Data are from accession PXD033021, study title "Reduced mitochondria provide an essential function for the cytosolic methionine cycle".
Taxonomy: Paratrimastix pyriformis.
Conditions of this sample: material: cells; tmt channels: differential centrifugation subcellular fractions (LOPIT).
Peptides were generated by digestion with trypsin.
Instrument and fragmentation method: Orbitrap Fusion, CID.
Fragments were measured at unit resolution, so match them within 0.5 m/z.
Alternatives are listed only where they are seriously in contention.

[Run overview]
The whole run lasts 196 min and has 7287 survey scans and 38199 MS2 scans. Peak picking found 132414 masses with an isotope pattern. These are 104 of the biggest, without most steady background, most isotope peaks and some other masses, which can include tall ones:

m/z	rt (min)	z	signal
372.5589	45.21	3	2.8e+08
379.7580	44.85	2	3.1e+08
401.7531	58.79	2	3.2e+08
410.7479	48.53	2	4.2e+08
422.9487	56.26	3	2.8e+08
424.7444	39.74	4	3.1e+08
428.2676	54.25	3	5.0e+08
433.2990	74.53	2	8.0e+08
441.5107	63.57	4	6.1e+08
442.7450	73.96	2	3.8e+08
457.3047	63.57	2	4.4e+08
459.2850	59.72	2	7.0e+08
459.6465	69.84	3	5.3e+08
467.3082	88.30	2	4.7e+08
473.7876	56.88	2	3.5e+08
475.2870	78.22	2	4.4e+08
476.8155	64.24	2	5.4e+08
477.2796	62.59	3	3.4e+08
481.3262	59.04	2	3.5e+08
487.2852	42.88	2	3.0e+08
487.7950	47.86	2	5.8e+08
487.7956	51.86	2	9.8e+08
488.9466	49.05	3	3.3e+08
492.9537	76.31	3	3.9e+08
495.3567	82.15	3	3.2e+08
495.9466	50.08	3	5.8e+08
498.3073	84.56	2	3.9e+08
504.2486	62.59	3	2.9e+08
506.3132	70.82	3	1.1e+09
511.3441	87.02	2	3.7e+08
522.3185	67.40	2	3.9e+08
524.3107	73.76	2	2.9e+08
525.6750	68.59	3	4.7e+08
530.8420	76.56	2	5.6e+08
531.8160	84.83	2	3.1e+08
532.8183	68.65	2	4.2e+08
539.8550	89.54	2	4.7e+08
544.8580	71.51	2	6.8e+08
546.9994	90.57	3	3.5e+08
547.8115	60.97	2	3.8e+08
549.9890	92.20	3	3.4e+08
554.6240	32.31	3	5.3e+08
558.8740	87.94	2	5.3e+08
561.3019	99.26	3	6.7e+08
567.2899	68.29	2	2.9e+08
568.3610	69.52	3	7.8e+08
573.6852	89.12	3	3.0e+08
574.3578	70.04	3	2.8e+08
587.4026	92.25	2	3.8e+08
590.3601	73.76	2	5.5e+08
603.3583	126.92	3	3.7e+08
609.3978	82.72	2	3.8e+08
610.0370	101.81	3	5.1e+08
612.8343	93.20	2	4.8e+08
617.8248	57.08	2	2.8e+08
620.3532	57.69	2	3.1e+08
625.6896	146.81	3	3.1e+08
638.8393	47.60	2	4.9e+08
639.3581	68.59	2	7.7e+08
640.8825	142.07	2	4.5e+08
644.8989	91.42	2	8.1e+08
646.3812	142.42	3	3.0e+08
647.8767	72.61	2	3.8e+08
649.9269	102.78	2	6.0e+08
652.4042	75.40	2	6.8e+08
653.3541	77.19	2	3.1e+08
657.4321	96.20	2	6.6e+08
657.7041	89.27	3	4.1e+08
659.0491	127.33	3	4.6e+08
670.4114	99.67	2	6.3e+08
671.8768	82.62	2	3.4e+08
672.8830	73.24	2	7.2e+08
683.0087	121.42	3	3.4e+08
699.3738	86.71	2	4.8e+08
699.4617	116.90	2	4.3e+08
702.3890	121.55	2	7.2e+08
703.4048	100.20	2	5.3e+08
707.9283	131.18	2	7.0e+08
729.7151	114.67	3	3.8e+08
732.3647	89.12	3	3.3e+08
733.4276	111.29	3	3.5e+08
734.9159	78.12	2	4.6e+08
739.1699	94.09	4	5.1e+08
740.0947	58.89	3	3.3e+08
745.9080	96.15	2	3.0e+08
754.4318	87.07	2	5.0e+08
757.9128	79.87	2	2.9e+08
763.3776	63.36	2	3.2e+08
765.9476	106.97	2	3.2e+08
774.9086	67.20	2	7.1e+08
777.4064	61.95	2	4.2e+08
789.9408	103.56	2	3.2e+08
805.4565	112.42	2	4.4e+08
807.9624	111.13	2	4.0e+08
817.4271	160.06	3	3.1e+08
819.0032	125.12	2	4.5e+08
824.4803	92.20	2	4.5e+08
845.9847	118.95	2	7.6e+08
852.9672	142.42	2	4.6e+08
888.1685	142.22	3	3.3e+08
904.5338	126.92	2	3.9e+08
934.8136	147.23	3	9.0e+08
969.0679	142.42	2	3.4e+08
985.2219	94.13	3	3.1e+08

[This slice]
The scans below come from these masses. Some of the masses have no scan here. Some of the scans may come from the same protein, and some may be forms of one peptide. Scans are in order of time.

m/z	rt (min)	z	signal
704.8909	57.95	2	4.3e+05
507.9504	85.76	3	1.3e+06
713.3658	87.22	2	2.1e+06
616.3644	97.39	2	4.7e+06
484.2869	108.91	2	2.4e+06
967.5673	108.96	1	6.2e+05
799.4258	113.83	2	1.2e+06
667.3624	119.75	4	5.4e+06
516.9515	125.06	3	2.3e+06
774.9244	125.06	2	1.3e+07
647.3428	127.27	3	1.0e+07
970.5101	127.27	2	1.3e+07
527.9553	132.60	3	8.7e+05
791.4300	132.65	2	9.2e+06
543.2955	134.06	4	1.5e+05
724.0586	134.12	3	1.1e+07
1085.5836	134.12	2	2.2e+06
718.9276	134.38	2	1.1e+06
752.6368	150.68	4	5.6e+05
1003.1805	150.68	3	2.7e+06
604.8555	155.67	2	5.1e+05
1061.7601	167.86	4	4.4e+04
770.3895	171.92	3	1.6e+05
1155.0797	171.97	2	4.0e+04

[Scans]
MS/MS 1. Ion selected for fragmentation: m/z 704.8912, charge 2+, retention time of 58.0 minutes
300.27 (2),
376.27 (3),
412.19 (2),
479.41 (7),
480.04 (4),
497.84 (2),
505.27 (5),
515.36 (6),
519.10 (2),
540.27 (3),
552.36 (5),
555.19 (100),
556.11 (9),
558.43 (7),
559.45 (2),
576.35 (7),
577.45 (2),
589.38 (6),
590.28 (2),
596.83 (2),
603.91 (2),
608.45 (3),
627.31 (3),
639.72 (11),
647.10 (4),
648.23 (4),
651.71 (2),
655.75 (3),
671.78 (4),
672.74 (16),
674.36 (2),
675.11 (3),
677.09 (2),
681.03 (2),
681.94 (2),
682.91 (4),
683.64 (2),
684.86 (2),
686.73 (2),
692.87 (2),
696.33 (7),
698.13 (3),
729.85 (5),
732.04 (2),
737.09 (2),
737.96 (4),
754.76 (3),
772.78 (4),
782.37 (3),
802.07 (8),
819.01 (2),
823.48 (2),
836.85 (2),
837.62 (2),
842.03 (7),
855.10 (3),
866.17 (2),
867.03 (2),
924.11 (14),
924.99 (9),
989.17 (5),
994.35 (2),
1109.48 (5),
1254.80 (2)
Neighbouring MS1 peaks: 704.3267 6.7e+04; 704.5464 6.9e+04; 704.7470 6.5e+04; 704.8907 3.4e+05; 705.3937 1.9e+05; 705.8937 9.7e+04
Assignments:
ion	m/z
y3 +PAL	300.27
y8	782.37
b3 +(tmt)-RGP	540.27
b4 +S	627.31
b9	1109.48
b9++	555.19
b11++ +PA	639.72
Proposed peptide: (tmt)-RGPSAPAQDPAL
Assignment confidence: 0.75
Protein: 5'-deoxynucleotidase (PAPYR_6991, A0ABQ8UE25), if the peptide is right

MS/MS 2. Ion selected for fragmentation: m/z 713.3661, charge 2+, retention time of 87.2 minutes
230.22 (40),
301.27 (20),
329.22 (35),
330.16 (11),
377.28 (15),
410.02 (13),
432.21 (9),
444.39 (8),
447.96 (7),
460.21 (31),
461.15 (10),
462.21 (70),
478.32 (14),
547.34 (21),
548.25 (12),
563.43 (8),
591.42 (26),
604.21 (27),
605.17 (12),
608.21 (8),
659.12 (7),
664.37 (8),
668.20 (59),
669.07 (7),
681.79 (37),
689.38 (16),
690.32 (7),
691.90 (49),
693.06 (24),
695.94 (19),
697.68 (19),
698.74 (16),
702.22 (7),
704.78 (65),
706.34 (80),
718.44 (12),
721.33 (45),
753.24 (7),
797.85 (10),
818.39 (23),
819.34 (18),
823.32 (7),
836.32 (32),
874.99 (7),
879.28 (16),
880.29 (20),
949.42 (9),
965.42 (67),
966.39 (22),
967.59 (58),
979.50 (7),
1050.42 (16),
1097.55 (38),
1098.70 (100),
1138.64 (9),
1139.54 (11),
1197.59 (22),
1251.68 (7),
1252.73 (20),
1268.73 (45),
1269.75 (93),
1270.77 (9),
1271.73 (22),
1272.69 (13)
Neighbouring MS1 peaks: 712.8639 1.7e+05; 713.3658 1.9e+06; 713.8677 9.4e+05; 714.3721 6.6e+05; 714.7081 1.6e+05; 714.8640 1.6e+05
Assignments:
ion	m/z
y4	608.21
y7 +GIT	879.28
y8 +S	966.39
y9 +M	1097.55
b1 +(tmt)-V	329.22
b2 +M	460.21
b3 +S	547.34
b4 +G	604.21
b6 +IT	818.39
b9 +C(cam)C(cam)L	1251.68
y8-NH3	949.42
a1	301.27
a2	432.21
a5	689.38
p-H2O++	704.78
b2 isotope	461.15
b4 isotope	605.17
Proposed peptide: (tmt)-VMSGITC(cam)C(cam)LR
Assignment confidence: 0.99
Protein: Tubulin beta chain (PAPYR_744, A0ABQ8UUD6)

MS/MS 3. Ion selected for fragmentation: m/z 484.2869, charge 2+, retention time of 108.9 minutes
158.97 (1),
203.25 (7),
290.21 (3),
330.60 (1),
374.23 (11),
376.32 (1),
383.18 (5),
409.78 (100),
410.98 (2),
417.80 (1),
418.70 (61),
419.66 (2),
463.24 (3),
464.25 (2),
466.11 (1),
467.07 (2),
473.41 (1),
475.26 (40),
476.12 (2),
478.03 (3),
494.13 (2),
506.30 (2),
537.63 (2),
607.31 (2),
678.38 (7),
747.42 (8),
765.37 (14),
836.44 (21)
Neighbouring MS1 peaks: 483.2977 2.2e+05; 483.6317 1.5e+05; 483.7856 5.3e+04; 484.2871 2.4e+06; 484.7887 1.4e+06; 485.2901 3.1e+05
Assignments:
ion	m/z
y2 +AL	203.25
y3 +S	290.21
b2 +(tmt)-YL	506.30
b3 +T	607.31
b4 +A	678.38
b5 +S	765.37
b6 +A	836.44
b5-H2O	747.42
p-H2O++	475.26
Proposed peptide: (tmt)-YLTASAL
Assignment confidence: 0.99
Protein: Tubulin beta chain (PAPYR_744, A0ABQ8UUD6)

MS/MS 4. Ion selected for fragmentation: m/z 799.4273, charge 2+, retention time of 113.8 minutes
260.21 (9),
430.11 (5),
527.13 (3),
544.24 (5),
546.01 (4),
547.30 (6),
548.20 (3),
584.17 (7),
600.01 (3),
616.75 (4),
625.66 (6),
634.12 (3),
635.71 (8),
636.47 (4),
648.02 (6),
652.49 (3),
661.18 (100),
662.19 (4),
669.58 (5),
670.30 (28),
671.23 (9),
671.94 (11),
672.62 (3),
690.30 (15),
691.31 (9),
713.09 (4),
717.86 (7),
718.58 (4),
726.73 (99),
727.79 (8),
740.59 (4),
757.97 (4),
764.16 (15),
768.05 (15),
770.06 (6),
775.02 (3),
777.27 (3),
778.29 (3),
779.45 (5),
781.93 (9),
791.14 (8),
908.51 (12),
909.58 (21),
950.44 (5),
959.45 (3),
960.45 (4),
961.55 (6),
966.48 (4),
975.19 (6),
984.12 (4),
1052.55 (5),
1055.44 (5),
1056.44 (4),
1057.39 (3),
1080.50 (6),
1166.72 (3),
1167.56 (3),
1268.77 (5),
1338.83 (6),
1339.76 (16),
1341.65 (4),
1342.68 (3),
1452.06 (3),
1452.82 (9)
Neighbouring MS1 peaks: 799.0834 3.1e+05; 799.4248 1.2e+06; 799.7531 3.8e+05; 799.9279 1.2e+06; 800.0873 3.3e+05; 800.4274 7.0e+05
Assignments:
ion	m/z
y2 +IQ	260.21
y7	690.30
y9 +FI	950.44
b3 +(tmt)-M(ox)AV	547.30
b6 +TFI	908.51
b9 +GNS	1166.72
b11 +TA	1338.83
b3 isotope	548.20
Proposed peptide: (tmt)-M(ox)AVTFIGNSTAIQ
Assignment confidence: 0.80
Protein: Tubulin beta chain (PAPYR_744, A0ABQ8UUD6), if the peptide is right

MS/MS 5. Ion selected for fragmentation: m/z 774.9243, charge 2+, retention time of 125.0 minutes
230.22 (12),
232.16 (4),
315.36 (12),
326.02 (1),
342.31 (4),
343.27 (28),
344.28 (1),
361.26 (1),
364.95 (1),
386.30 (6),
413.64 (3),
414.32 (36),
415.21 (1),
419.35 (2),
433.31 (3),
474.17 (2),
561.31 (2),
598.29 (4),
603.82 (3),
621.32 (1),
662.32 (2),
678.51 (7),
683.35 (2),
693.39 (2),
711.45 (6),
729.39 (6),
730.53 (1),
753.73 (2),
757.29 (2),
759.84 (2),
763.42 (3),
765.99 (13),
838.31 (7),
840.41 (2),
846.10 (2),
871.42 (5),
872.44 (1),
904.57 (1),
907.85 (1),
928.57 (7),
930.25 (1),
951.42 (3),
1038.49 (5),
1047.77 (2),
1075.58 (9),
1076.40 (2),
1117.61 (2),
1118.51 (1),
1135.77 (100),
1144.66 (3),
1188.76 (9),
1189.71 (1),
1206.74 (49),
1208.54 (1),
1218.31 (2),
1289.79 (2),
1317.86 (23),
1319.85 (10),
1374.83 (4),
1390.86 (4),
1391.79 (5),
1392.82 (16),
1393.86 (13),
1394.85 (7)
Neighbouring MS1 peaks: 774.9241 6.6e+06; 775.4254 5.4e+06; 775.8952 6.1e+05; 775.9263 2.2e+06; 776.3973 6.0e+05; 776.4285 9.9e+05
Assignments:
ion	m/z
y2 +GR	232.16
y6	678.51
y7 +C(cam)	838.31
y8 +L	951.42
y9 +S	1038.49
y10 +P	1135.77
y11 +A	1206.74
y11++	603.82
b1 +(tmt)-L	343.27
b2 +A	414.32
b4 +PS	598.29
b5 +L	711.45
b6 +C(cam)	871.42
b7 +G	928.57
b8 +F	1075.58
b9 +L	1188.76
b10 +E	1317.86
b11 +G	1374.83
a1	315.36
a2	386.30
p-H2O++	765.99
b2 isotope	415.21
b6 isotope	872.44
b8 isotope	1076.40
b9 isotope	1189.71
Proposed peptide: (tmt)-LAPSLC(cam)GFLEGR
Assignment confidence: 0.99
Protein: dCTP deaminase (PAPYR_8186, A0ABQ8UFS3)

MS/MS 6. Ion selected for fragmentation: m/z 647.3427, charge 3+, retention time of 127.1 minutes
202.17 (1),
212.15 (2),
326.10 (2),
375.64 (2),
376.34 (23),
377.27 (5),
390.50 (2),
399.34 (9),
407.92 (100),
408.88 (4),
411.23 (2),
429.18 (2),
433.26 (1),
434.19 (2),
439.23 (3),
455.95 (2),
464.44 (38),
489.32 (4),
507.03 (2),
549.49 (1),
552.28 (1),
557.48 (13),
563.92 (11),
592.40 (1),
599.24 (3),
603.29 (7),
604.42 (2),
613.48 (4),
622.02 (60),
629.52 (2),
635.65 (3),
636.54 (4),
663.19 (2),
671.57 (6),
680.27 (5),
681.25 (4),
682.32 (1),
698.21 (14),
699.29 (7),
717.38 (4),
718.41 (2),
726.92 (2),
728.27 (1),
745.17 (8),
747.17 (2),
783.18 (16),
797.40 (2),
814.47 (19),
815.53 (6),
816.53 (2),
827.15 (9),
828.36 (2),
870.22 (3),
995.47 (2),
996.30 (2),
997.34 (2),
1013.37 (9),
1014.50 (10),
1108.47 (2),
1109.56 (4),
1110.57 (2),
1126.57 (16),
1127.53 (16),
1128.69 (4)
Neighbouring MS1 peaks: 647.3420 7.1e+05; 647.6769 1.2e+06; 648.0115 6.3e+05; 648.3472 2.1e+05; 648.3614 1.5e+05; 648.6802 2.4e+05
Assignments:
ion	m/z
y1 +K(tmt)	376.34
y2 +I	489.32
y4 +NN	717.38
y5 +P	814.47
y5++	407.92
y6++ +I	464.44
y7++ +W	557.48
y8++ +E	622.02
y9++ +V	671.57
y10++ +F	745.17
y12++ +SY	870.22
b5	599.24
b6 +V	698.21
b8 +EW	1013.37
b9 +I	1126.57
b9++	563.92
b13++	783.18
y5-NH3	797.40
b4-H2O	434.19
b6-H2O	680.27
b9-H2O	1108.47
y1 isotope	377.27
y4 isotope	718.41
y5 isotope	815.53
Proposed peptide: NSSYFVEWIPNNIK(tmt)
Assignment confidence: 0.99
Protein: Tubulin beta chain (PAPYR_744, A0ABQ8UUD6)

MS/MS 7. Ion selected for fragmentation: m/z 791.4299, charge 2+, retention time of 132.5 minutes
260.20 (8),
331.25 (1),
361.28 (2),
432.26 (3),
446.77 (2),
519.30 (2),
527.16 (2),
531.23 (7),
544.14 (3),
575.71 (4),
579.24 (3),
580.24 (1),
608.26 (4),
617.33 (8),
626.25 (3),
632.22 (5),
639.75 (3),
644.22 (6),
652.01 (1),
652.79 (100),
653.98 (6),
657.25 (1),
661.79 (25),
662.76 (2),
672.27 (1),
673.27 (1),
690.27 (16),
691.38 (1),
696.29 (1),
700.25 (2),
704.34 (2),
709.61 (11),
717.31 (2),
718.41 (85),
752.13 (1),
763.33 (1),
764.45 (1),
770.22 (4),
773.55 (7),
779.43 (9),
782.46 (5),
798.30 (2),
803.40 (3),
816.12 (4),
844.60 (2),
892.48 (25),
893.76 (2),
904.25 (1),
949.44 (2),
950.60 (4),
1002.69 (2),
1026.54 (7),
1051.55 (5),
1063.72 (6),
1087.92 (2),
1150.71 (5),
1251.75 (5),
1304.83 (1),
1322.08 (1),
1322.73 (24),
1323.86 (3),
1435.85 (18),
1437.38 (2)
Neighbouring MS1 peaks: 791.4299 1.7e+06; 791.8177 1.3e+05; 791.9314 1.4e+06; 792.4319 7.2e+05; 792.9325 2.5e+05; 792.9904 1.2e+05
Assignments:
ion	m/z
y2 +IQ	260.20
y3 +A	331.25
y5 +ST	519.30
y7 +GN	690.27
y8 +I	803.40
y9 +F	950.60
y10 +T	1051.55
b3 +(tmt)-MAV	531.23
b4 +T	632.22
b5 +F	779.43
b6 +I	892.48
b7 +G	949.44
b8 +N	1063.72
b10 +ST	1251.75
b11 +A	1322.73
b12 +I	1435.85
p-H2O++	782.46
y7 isotope	691.38
b11 isotope	1323.86
Proposed peptide: (tmt)-MAVTFIGNSTAIQ
Assignment confidence: 0.99
Protein: Tubulin beta chain (PAPYR_744, A0ABQ8UUD6)

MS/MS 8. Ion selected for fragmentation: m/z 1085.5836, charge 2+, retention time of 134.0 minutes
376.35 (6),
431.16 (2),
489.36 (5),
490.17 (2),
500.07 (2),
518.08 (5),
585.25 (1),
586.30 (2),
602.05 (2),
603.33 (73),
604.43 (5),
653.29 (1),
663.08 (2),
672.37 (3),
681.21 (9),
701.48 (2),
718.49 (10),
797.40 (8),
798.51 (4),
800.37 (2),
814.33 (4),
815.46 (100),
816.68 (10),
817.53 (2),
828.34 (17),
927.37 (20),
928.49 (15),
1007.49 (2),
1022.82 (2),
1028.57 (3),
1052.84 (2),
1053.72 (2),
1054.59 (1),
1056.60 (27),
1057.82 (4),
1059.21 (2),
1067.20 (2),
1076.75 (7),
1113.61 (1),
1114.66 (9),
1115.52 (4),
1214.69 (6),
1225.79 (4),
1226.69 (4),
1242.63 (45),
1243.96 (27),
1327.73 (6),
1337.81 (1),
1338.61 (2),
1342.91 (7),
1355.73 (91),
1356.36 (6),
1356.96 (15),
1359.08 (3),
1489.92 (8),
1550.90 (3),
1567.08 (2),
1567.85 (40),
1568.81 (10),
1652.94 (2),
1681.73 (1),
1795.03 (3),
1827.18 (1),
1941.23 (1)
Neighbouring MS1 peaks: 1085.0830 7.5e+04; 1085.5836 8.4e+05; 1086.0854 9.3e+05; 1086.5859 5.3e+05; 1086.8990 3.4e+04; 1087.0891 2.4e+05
Assignments:
ion	m/z
y1 +K(tmt)	376.35
y2 +I	489.36
y3 +N	603.33
y4 +N(deam)	718.49
y5 +P	815.46
y7 +WI	1114.66
y8 +E	1243.96
y9 +V	1342.91
y10 +F	1489.92
b2 +(tmt)-NS	431.16
b3 +S	518.08
b4 +Y	681.21
b5 +F	828.34
b6 +V	927.37
b7 +E	1056.60
b8 +W	1242.63
b9 +I	1355.73
b11 +PN(deam)	1567.85
b13 +NI	1795.03
y4-NH3	701.48
y5-H2O	797.40
y8-NH3	1226.69
b11-NH3	1550.90
a5	800.37
a7	1028.57
a8	1214.69
a9	1327.73
p-H2O++	1076.75
y2 isotope	490.17
y3 isotope	604.43
y7 isotope	1115.52
b11 isotope	1568.81
Proposed peptide: (tmt)-NSSYFVEWIPN(deam)NIK(tmt)
Assignment confidence: 0.90
Also possible: (tmt)-NSSYFVEWIPNN(deam)IK(tmt) (0.10)
The doubt is over which residue is modified.
Protein: Tubulin beta chain (PAPYR_744, A0ABQ8UUD6)

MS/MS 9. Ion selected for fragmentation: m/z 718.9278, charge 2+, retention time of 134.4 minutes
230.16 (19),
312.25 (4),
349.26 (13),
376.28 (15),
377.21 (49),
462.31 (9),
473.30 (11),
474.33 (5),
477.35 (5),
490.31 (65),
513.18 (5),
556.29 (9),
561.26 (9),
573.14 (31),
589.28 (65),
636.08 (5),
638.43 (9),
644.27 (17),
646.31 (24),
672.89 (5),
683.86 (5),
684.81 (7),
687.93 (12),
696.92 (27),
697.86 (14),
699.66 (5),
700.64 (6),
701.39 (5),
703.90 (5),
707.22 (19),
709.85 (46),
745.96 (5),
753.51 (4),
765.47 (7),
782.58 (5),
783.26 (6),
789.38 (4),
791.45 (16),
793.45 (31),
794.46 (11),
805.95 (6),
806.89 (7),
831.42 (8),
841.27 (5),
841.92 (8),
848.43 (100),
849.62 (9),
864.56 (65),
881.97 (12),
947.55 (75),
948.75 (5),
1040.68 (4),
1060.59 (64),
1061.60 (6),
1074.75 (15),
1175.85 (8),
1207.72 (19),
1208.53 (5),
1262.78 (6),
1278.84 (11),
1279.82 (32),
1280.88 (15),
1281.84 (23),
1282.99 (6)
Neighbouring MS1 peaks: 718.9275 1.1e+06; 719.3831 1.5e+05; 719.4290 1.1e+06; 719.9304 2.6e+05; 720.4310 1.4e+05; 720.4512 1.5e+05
Assignments:
ion	m/z
y5	573.14
y6 +A	644.27
y7 +F	791.45
y8 +G	848.43
y9 +V	947.55
y10 +L	1060.59
b1 +(tmt)-F	377.21
b2 +L	490.31
b3 +V	589.28
b4 +G	646.31
b5 +F	793.45
b6 +A	864.56
b8 +PL	1074.75
b10 +TS	1262.78
y5-NH3	556.29
y8-NH3	831.42
b2-NH3	473.30
a1	349.26
a2	462.31
a3	561.26
a5	765.47
p-H2O++	709.85
b5 isotope	794.46
y8 isotope	849.62
y10 isotope	1061.60
Proposed peptide: (tmt)-FLVGFAPLTSR
Assignment confidence: 0.99
Protein: Tubulin beta chain (PAPYR_744, A0ABQ8UUD6)

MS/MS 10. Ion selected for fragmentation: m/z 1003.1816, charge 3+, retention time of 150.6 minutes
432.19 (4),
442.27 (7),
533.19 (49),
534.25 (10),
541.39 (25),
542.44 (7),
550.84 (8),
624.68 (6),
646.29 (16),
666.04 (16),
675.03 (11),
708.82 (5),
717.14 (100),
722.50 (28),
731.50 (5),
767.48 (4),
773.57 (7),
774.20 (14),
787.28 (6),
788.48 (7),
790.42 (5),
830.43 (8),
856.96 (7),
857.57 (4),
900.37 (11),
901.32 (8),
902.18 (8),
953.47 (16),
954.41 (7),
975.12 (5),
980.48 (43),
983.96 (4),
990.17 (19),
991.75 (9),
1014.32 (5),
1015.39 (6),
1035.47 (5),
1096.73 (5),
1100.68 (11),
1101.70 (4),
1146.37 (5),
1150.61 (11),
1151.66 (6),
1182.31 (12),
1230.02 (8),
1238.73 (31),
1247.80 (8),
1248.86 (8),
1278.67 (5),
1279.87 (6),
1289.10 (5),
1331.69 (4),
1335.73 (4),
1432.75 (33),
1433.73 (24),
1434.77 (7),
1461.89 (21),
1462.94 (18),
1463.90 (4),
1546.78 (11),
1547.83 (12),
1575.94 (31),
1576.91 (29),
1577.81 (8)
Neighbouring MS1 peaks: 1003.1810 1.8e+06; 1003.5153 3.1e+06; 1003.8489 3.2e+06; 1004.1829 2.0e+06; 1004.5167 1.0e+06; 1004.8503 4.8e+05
Assignments:
ion	m/z
y3 +QER	432.19
y4 +T	533.19
y5 +I	646.29
y9	1150.61
y10 +Q	1278.67
y11 +G	1335.73
y12 +P	1432.75
y12++	717.14
y13 +N	1546.78
y13++	774.20
b2 +(tmt)-VL	442.27
b3 +V	541.39
b5 +PE	767.48
b7 +GE	953.47
b8 +F	1100.68
b8++	550.84
b9 +F	1247.80
b10++ +T	675.03
b11 +L	1461.89
b12 +N	1575.94
b12++	788.48
b18++	1146.37
b21-H2O++	1279.87
y4 isotope	534.25
b3 isotope	542.44
b8 isotope	1101.70
y9 isotope	1151.66
y12 isotope	1433.73
b11 isotope	1462.94
b12 isotope	1576.91
Proposed peptide: (tmt)-VLVPEGEFFTLNPGQC(cam)C(cam)LAITQER
Assignment confidence: 0.99
Protein: dCTP deaminase (PAPYR_8186, A0ABQ8UFS3)

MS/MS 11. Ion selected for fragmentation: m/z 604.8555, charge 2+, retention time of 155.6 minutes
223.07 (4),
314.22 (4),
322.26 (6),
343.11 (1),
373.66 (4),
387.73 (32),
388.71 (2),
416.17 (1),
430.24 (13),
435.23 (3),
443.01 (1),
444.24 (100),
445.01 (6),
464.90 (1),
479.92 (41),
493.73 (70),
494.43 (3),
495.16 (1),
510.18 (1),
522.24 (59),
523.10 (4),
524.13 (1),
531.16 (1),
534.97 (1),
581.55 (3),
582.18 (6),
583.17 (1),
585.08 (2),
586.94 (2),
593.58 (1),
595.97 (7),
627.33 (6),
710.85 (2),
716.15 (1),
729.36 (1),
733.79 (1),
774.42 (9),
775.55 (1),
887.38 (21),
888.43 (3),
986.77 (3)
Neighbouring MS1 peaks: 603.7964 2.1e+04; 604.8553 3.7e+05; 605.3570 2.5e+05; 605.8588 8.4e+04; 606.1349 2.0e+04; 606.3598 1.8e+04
Assignments:
ion	m/z
y2 +GF	223.07
y3 +V	322.26
y4 +L	435.23
y5 +F	582.18
b3 +(tmt)-LHF	627.33
b4 +F	774.42
b4++	387.73
b5 +L	887.38
b5++	444.24
b6 +V	986.77
b6++	493.73
b7++ +G	522.24
p-H2O++	595.97
y5 isotope	583.17
b4 isotope	775.55
b5 isotope	888.43
Proposed peptide: (tmt)-LHFFLVGF
Assignment confidence: 0.99
Protein: Tubulin beta chain (PAPYR_744, A0ABQ8UUD6)

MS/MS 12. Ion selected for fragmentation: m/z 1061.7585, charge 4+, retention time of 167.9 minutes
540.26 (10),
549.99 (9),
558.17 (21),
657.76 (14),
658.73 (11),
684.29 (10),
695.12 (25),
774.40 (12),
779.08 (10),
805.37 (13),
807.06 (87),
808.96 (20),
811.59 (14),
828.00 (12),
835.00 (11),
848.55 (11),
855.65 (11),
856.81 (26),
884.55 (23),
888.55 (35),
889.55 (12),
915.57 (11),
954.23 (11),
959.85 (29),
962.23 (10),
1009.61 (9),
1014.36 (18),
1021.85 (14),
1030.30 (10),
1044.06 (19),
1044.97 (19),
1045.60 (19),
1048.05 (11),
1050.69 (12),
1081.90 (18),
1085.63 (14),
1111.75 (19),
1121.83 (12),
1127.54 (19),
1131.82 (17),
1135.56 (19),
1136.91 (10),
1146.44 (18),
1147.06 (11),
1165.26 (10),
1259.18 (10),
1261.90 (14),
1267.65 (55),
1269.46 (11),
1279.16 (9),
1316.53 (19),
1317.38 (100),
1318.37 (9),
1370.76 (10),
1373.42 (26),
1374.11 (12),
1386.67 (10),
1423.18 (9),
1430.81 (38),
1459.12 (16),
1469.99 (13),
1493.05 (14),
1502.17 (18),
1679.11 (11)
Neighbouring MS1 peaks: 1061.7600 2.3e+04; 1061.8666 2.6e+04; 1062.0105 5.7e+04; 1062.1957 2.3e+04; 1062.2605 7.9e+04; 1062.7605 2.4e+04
Assignments:
ion	m/z
y9	1085.63
y19++	1146.44
y22++ +VNQ	1316.53
y23++ +L	1373.42
b5	774.40
b6 +N	888.55
b25++	1502.17
y20+++ or b13++	807.06
b6 isotope	889.55
Proposed peptide: (tmt)-SLEQSNPEEAANLVNQAIEVYETEDRDVFSEDAFR
Assignment confidence: 0.90
Protein: Inositol 5-phosphatase 1 (PAPYR_5966, A0ABQ8UG99)

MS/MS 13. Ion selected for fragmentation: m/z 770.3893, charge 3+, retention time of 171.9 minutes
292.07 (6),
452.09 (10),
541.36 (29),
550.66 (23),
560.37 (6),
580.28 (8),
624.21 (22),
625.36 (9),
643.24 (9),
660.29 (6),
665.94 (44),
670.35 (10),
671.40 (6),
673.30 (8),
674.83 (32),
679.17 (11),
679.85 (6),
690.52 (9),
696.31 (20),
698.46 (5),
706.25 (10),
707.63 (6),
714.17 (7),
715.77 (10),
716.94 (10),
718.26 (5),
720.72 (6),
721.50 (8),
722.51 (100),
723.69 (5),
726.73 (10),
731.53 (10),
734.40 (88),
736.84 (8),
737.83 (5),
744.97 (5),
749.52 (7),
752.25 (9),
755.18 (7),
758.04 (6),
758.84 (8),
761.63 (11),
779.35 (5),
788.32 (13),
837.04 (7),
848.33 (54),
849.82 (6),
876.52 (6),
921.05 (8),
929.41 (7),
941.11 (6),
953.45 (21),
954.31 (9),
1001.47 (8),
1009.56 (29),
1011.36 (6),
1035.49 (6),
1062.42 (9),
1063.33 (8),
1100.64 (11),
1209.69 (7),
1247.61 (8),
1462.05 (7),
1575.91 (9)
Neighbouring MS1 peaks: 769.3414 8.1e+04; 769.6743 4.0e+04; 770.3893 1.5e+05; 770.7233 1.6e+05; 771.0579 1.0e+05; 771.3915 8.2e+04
Relative to scan 10, this peptide measures about 698.38 Da lighter. Recurring here: scan 10's b3, b7, b8, b9, b10++, b12 and b12++. Moved by the same mass: scan 10's y9 to 452.09 (y3 here), y10 to 580.28 (y4 here), y12 to 734.40 (y6 here), y13 to 848.33 (y7 here).
Assignments:
ion	m/z
y2 +C(cam)L	292.07
y3 +C(cam)	452.09
y4 +Q	580.28
y6 +PG	734.40
y7 +N	848.33
y9 +TL	1062.42
b3 +(tmt)-VLV	541.36
b7	953.45
b8 +F	1100.64
b9 +F	1247.61
b9++	624.21
b10++ +T	674.83
b11++ +L	731.53
b12 +N	1575.91
b12++	788.32
b13++ +P	837.04
b15++ +GQ	929.41
b16++ +C(cam)	1009.56
b5-H2O	749.52
b10-H2O++	665.94
b11-H2O++	722.51
b12-H2O++	779.35
b7 isotope	954.31
Proposed peptide: (tmt)-VLVPEGEFFTLNPGQC(cam)C(cam)L
Assignment confidence: 0.99
Protein: dCTP deaminase (PAPYR_8186, A0ABQ8UFS3)

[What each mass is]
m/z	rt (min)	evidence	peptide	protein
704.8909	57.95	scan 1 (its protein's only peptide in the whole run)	(tmt)-RGPSAPAQDPAL (uncertain)	5'-deoxynucleotidase (A0ABQ8UE25), if the peptide is right (rests on one peptide)
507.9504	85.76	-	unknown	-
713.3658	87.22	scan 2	(tmt)-VMSGITC(cam)C(cam)LR	Tubulin beta chain (A0ABQ8UUD6)
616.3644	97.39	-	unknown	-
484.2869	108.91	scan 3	(tmt)-YLTASAL	Tubulin beta chain (A0ABQ8UUD6)
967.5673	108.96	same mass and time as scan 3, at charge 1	(tmt)-YLTASAL	Tubulin beta chain (A0ABQ8UUD6)
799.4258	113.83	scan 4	(tmt)-M(ox)AVTFIGNSTAIQ (uncertain)	Tubulin beta chain (A0ABQ8UUD6), if the peptide is right
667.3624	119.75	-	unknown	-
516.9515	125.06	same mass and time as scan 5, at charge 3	(tmt)-LAPSLC(cam)GFLEGR	dCTP deaminase (A0ABQ8UFS3)
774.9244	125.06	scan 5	(tmt)-LAPSLC(cam)GFLEGR	dCTP deaminase (A0ABQ8UFS3)
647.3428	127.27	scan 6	NSSYFVEWIPNNIK(tmt)	Tubulin beta chain (A0ABQ8UUD6)
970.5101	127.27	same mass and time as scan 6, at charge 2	NSSYFVEWIPNNIK(tmt)	Tubulin beta chain (A0ABQ8UUD6)
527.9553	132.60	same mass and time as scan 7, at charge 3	(tmt)-MAVTFIGNSTAIQ	Tubulin beta chain (A0ABQ8UUD6)
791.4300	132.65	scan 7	(tmt)-MAVTFIGNSTAIQ	Tubulin beta chain (A0ABQ8UUD6)
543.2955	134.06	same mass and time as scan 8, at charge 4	(tmt)-NSSYFVEWIPN(deam)NIK(tmt) (site uncertain)	Tubulin beta chain (A0ABQ8UUD6)
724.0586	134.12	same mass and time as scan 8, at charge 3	(tmt)-NSSYFVEWIPN(deam)NIK(tmt) (site uncertain)	Tubulin beta chain (A0ABQ8UUD6)
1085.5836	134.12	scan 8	(tmt)-NSSYFVEWIPN(deam)NIK(tmt) (site uncertain)	Tubulin beta chain (A0ABQ8UUD6)
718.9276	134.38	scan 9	(tmt)-FLVGFAPLTSR	Tubulin beta chain (A0ABQ8UUD6)
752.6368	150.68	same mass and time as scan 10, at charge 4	(tmt)-VLVPEGEFFTLNPGQC(cam)C(cam)LAITQER	dCTP deaminase (A0ABQ8UFS3)
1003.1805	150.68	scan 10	(tmt)-VLVPEGEFFTLNPGQC(cam)C(cam)LAITQER	dCTP deaminase (A0ABQ8UFS3)
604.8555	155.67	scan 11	(tmt)-LHFFLVGF	Tubulin beta chain (A0ABQ8UUD6)
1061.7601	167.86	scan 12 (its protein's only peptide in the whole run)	(tmt)-SLEQSNPEEAANLVNQAIEVYETEDRDVFSEDAFR	Inositol 5-phosphatase 1 (A0ABQ8UG99) (rests on one peptide)
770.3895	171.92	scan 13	(tmt)-VLVPEGEFFTLNPGQC(cam)C(cam)L	dCTP deaminase (A0ABQ8UFS3)
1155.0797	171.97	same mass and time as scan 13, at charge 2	(tmt)-VLVPEGEFFTLNPGQC(cam)C(cam)L	dCTP deaminase (A0ABQ8UFS3)

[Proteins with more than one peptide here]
- Scans 2, 3, 6, 7, 8, 9 and 11: 6 peptides of Tubulin beta chain (PAPYR_744, A0ABQ8UUD6). These scans cover residues 232-241, 263-276, 310-316, 337-350 and 363-375 of its 452 residues. Scan 4 may belong here too.
- Scans 5, 10 and 13: 3 peptides of dCTP deaminase (PAPYR_8186, A0ABQ8UFS3). These scans cover residues 104-127 and 130-141 of its 209 residues.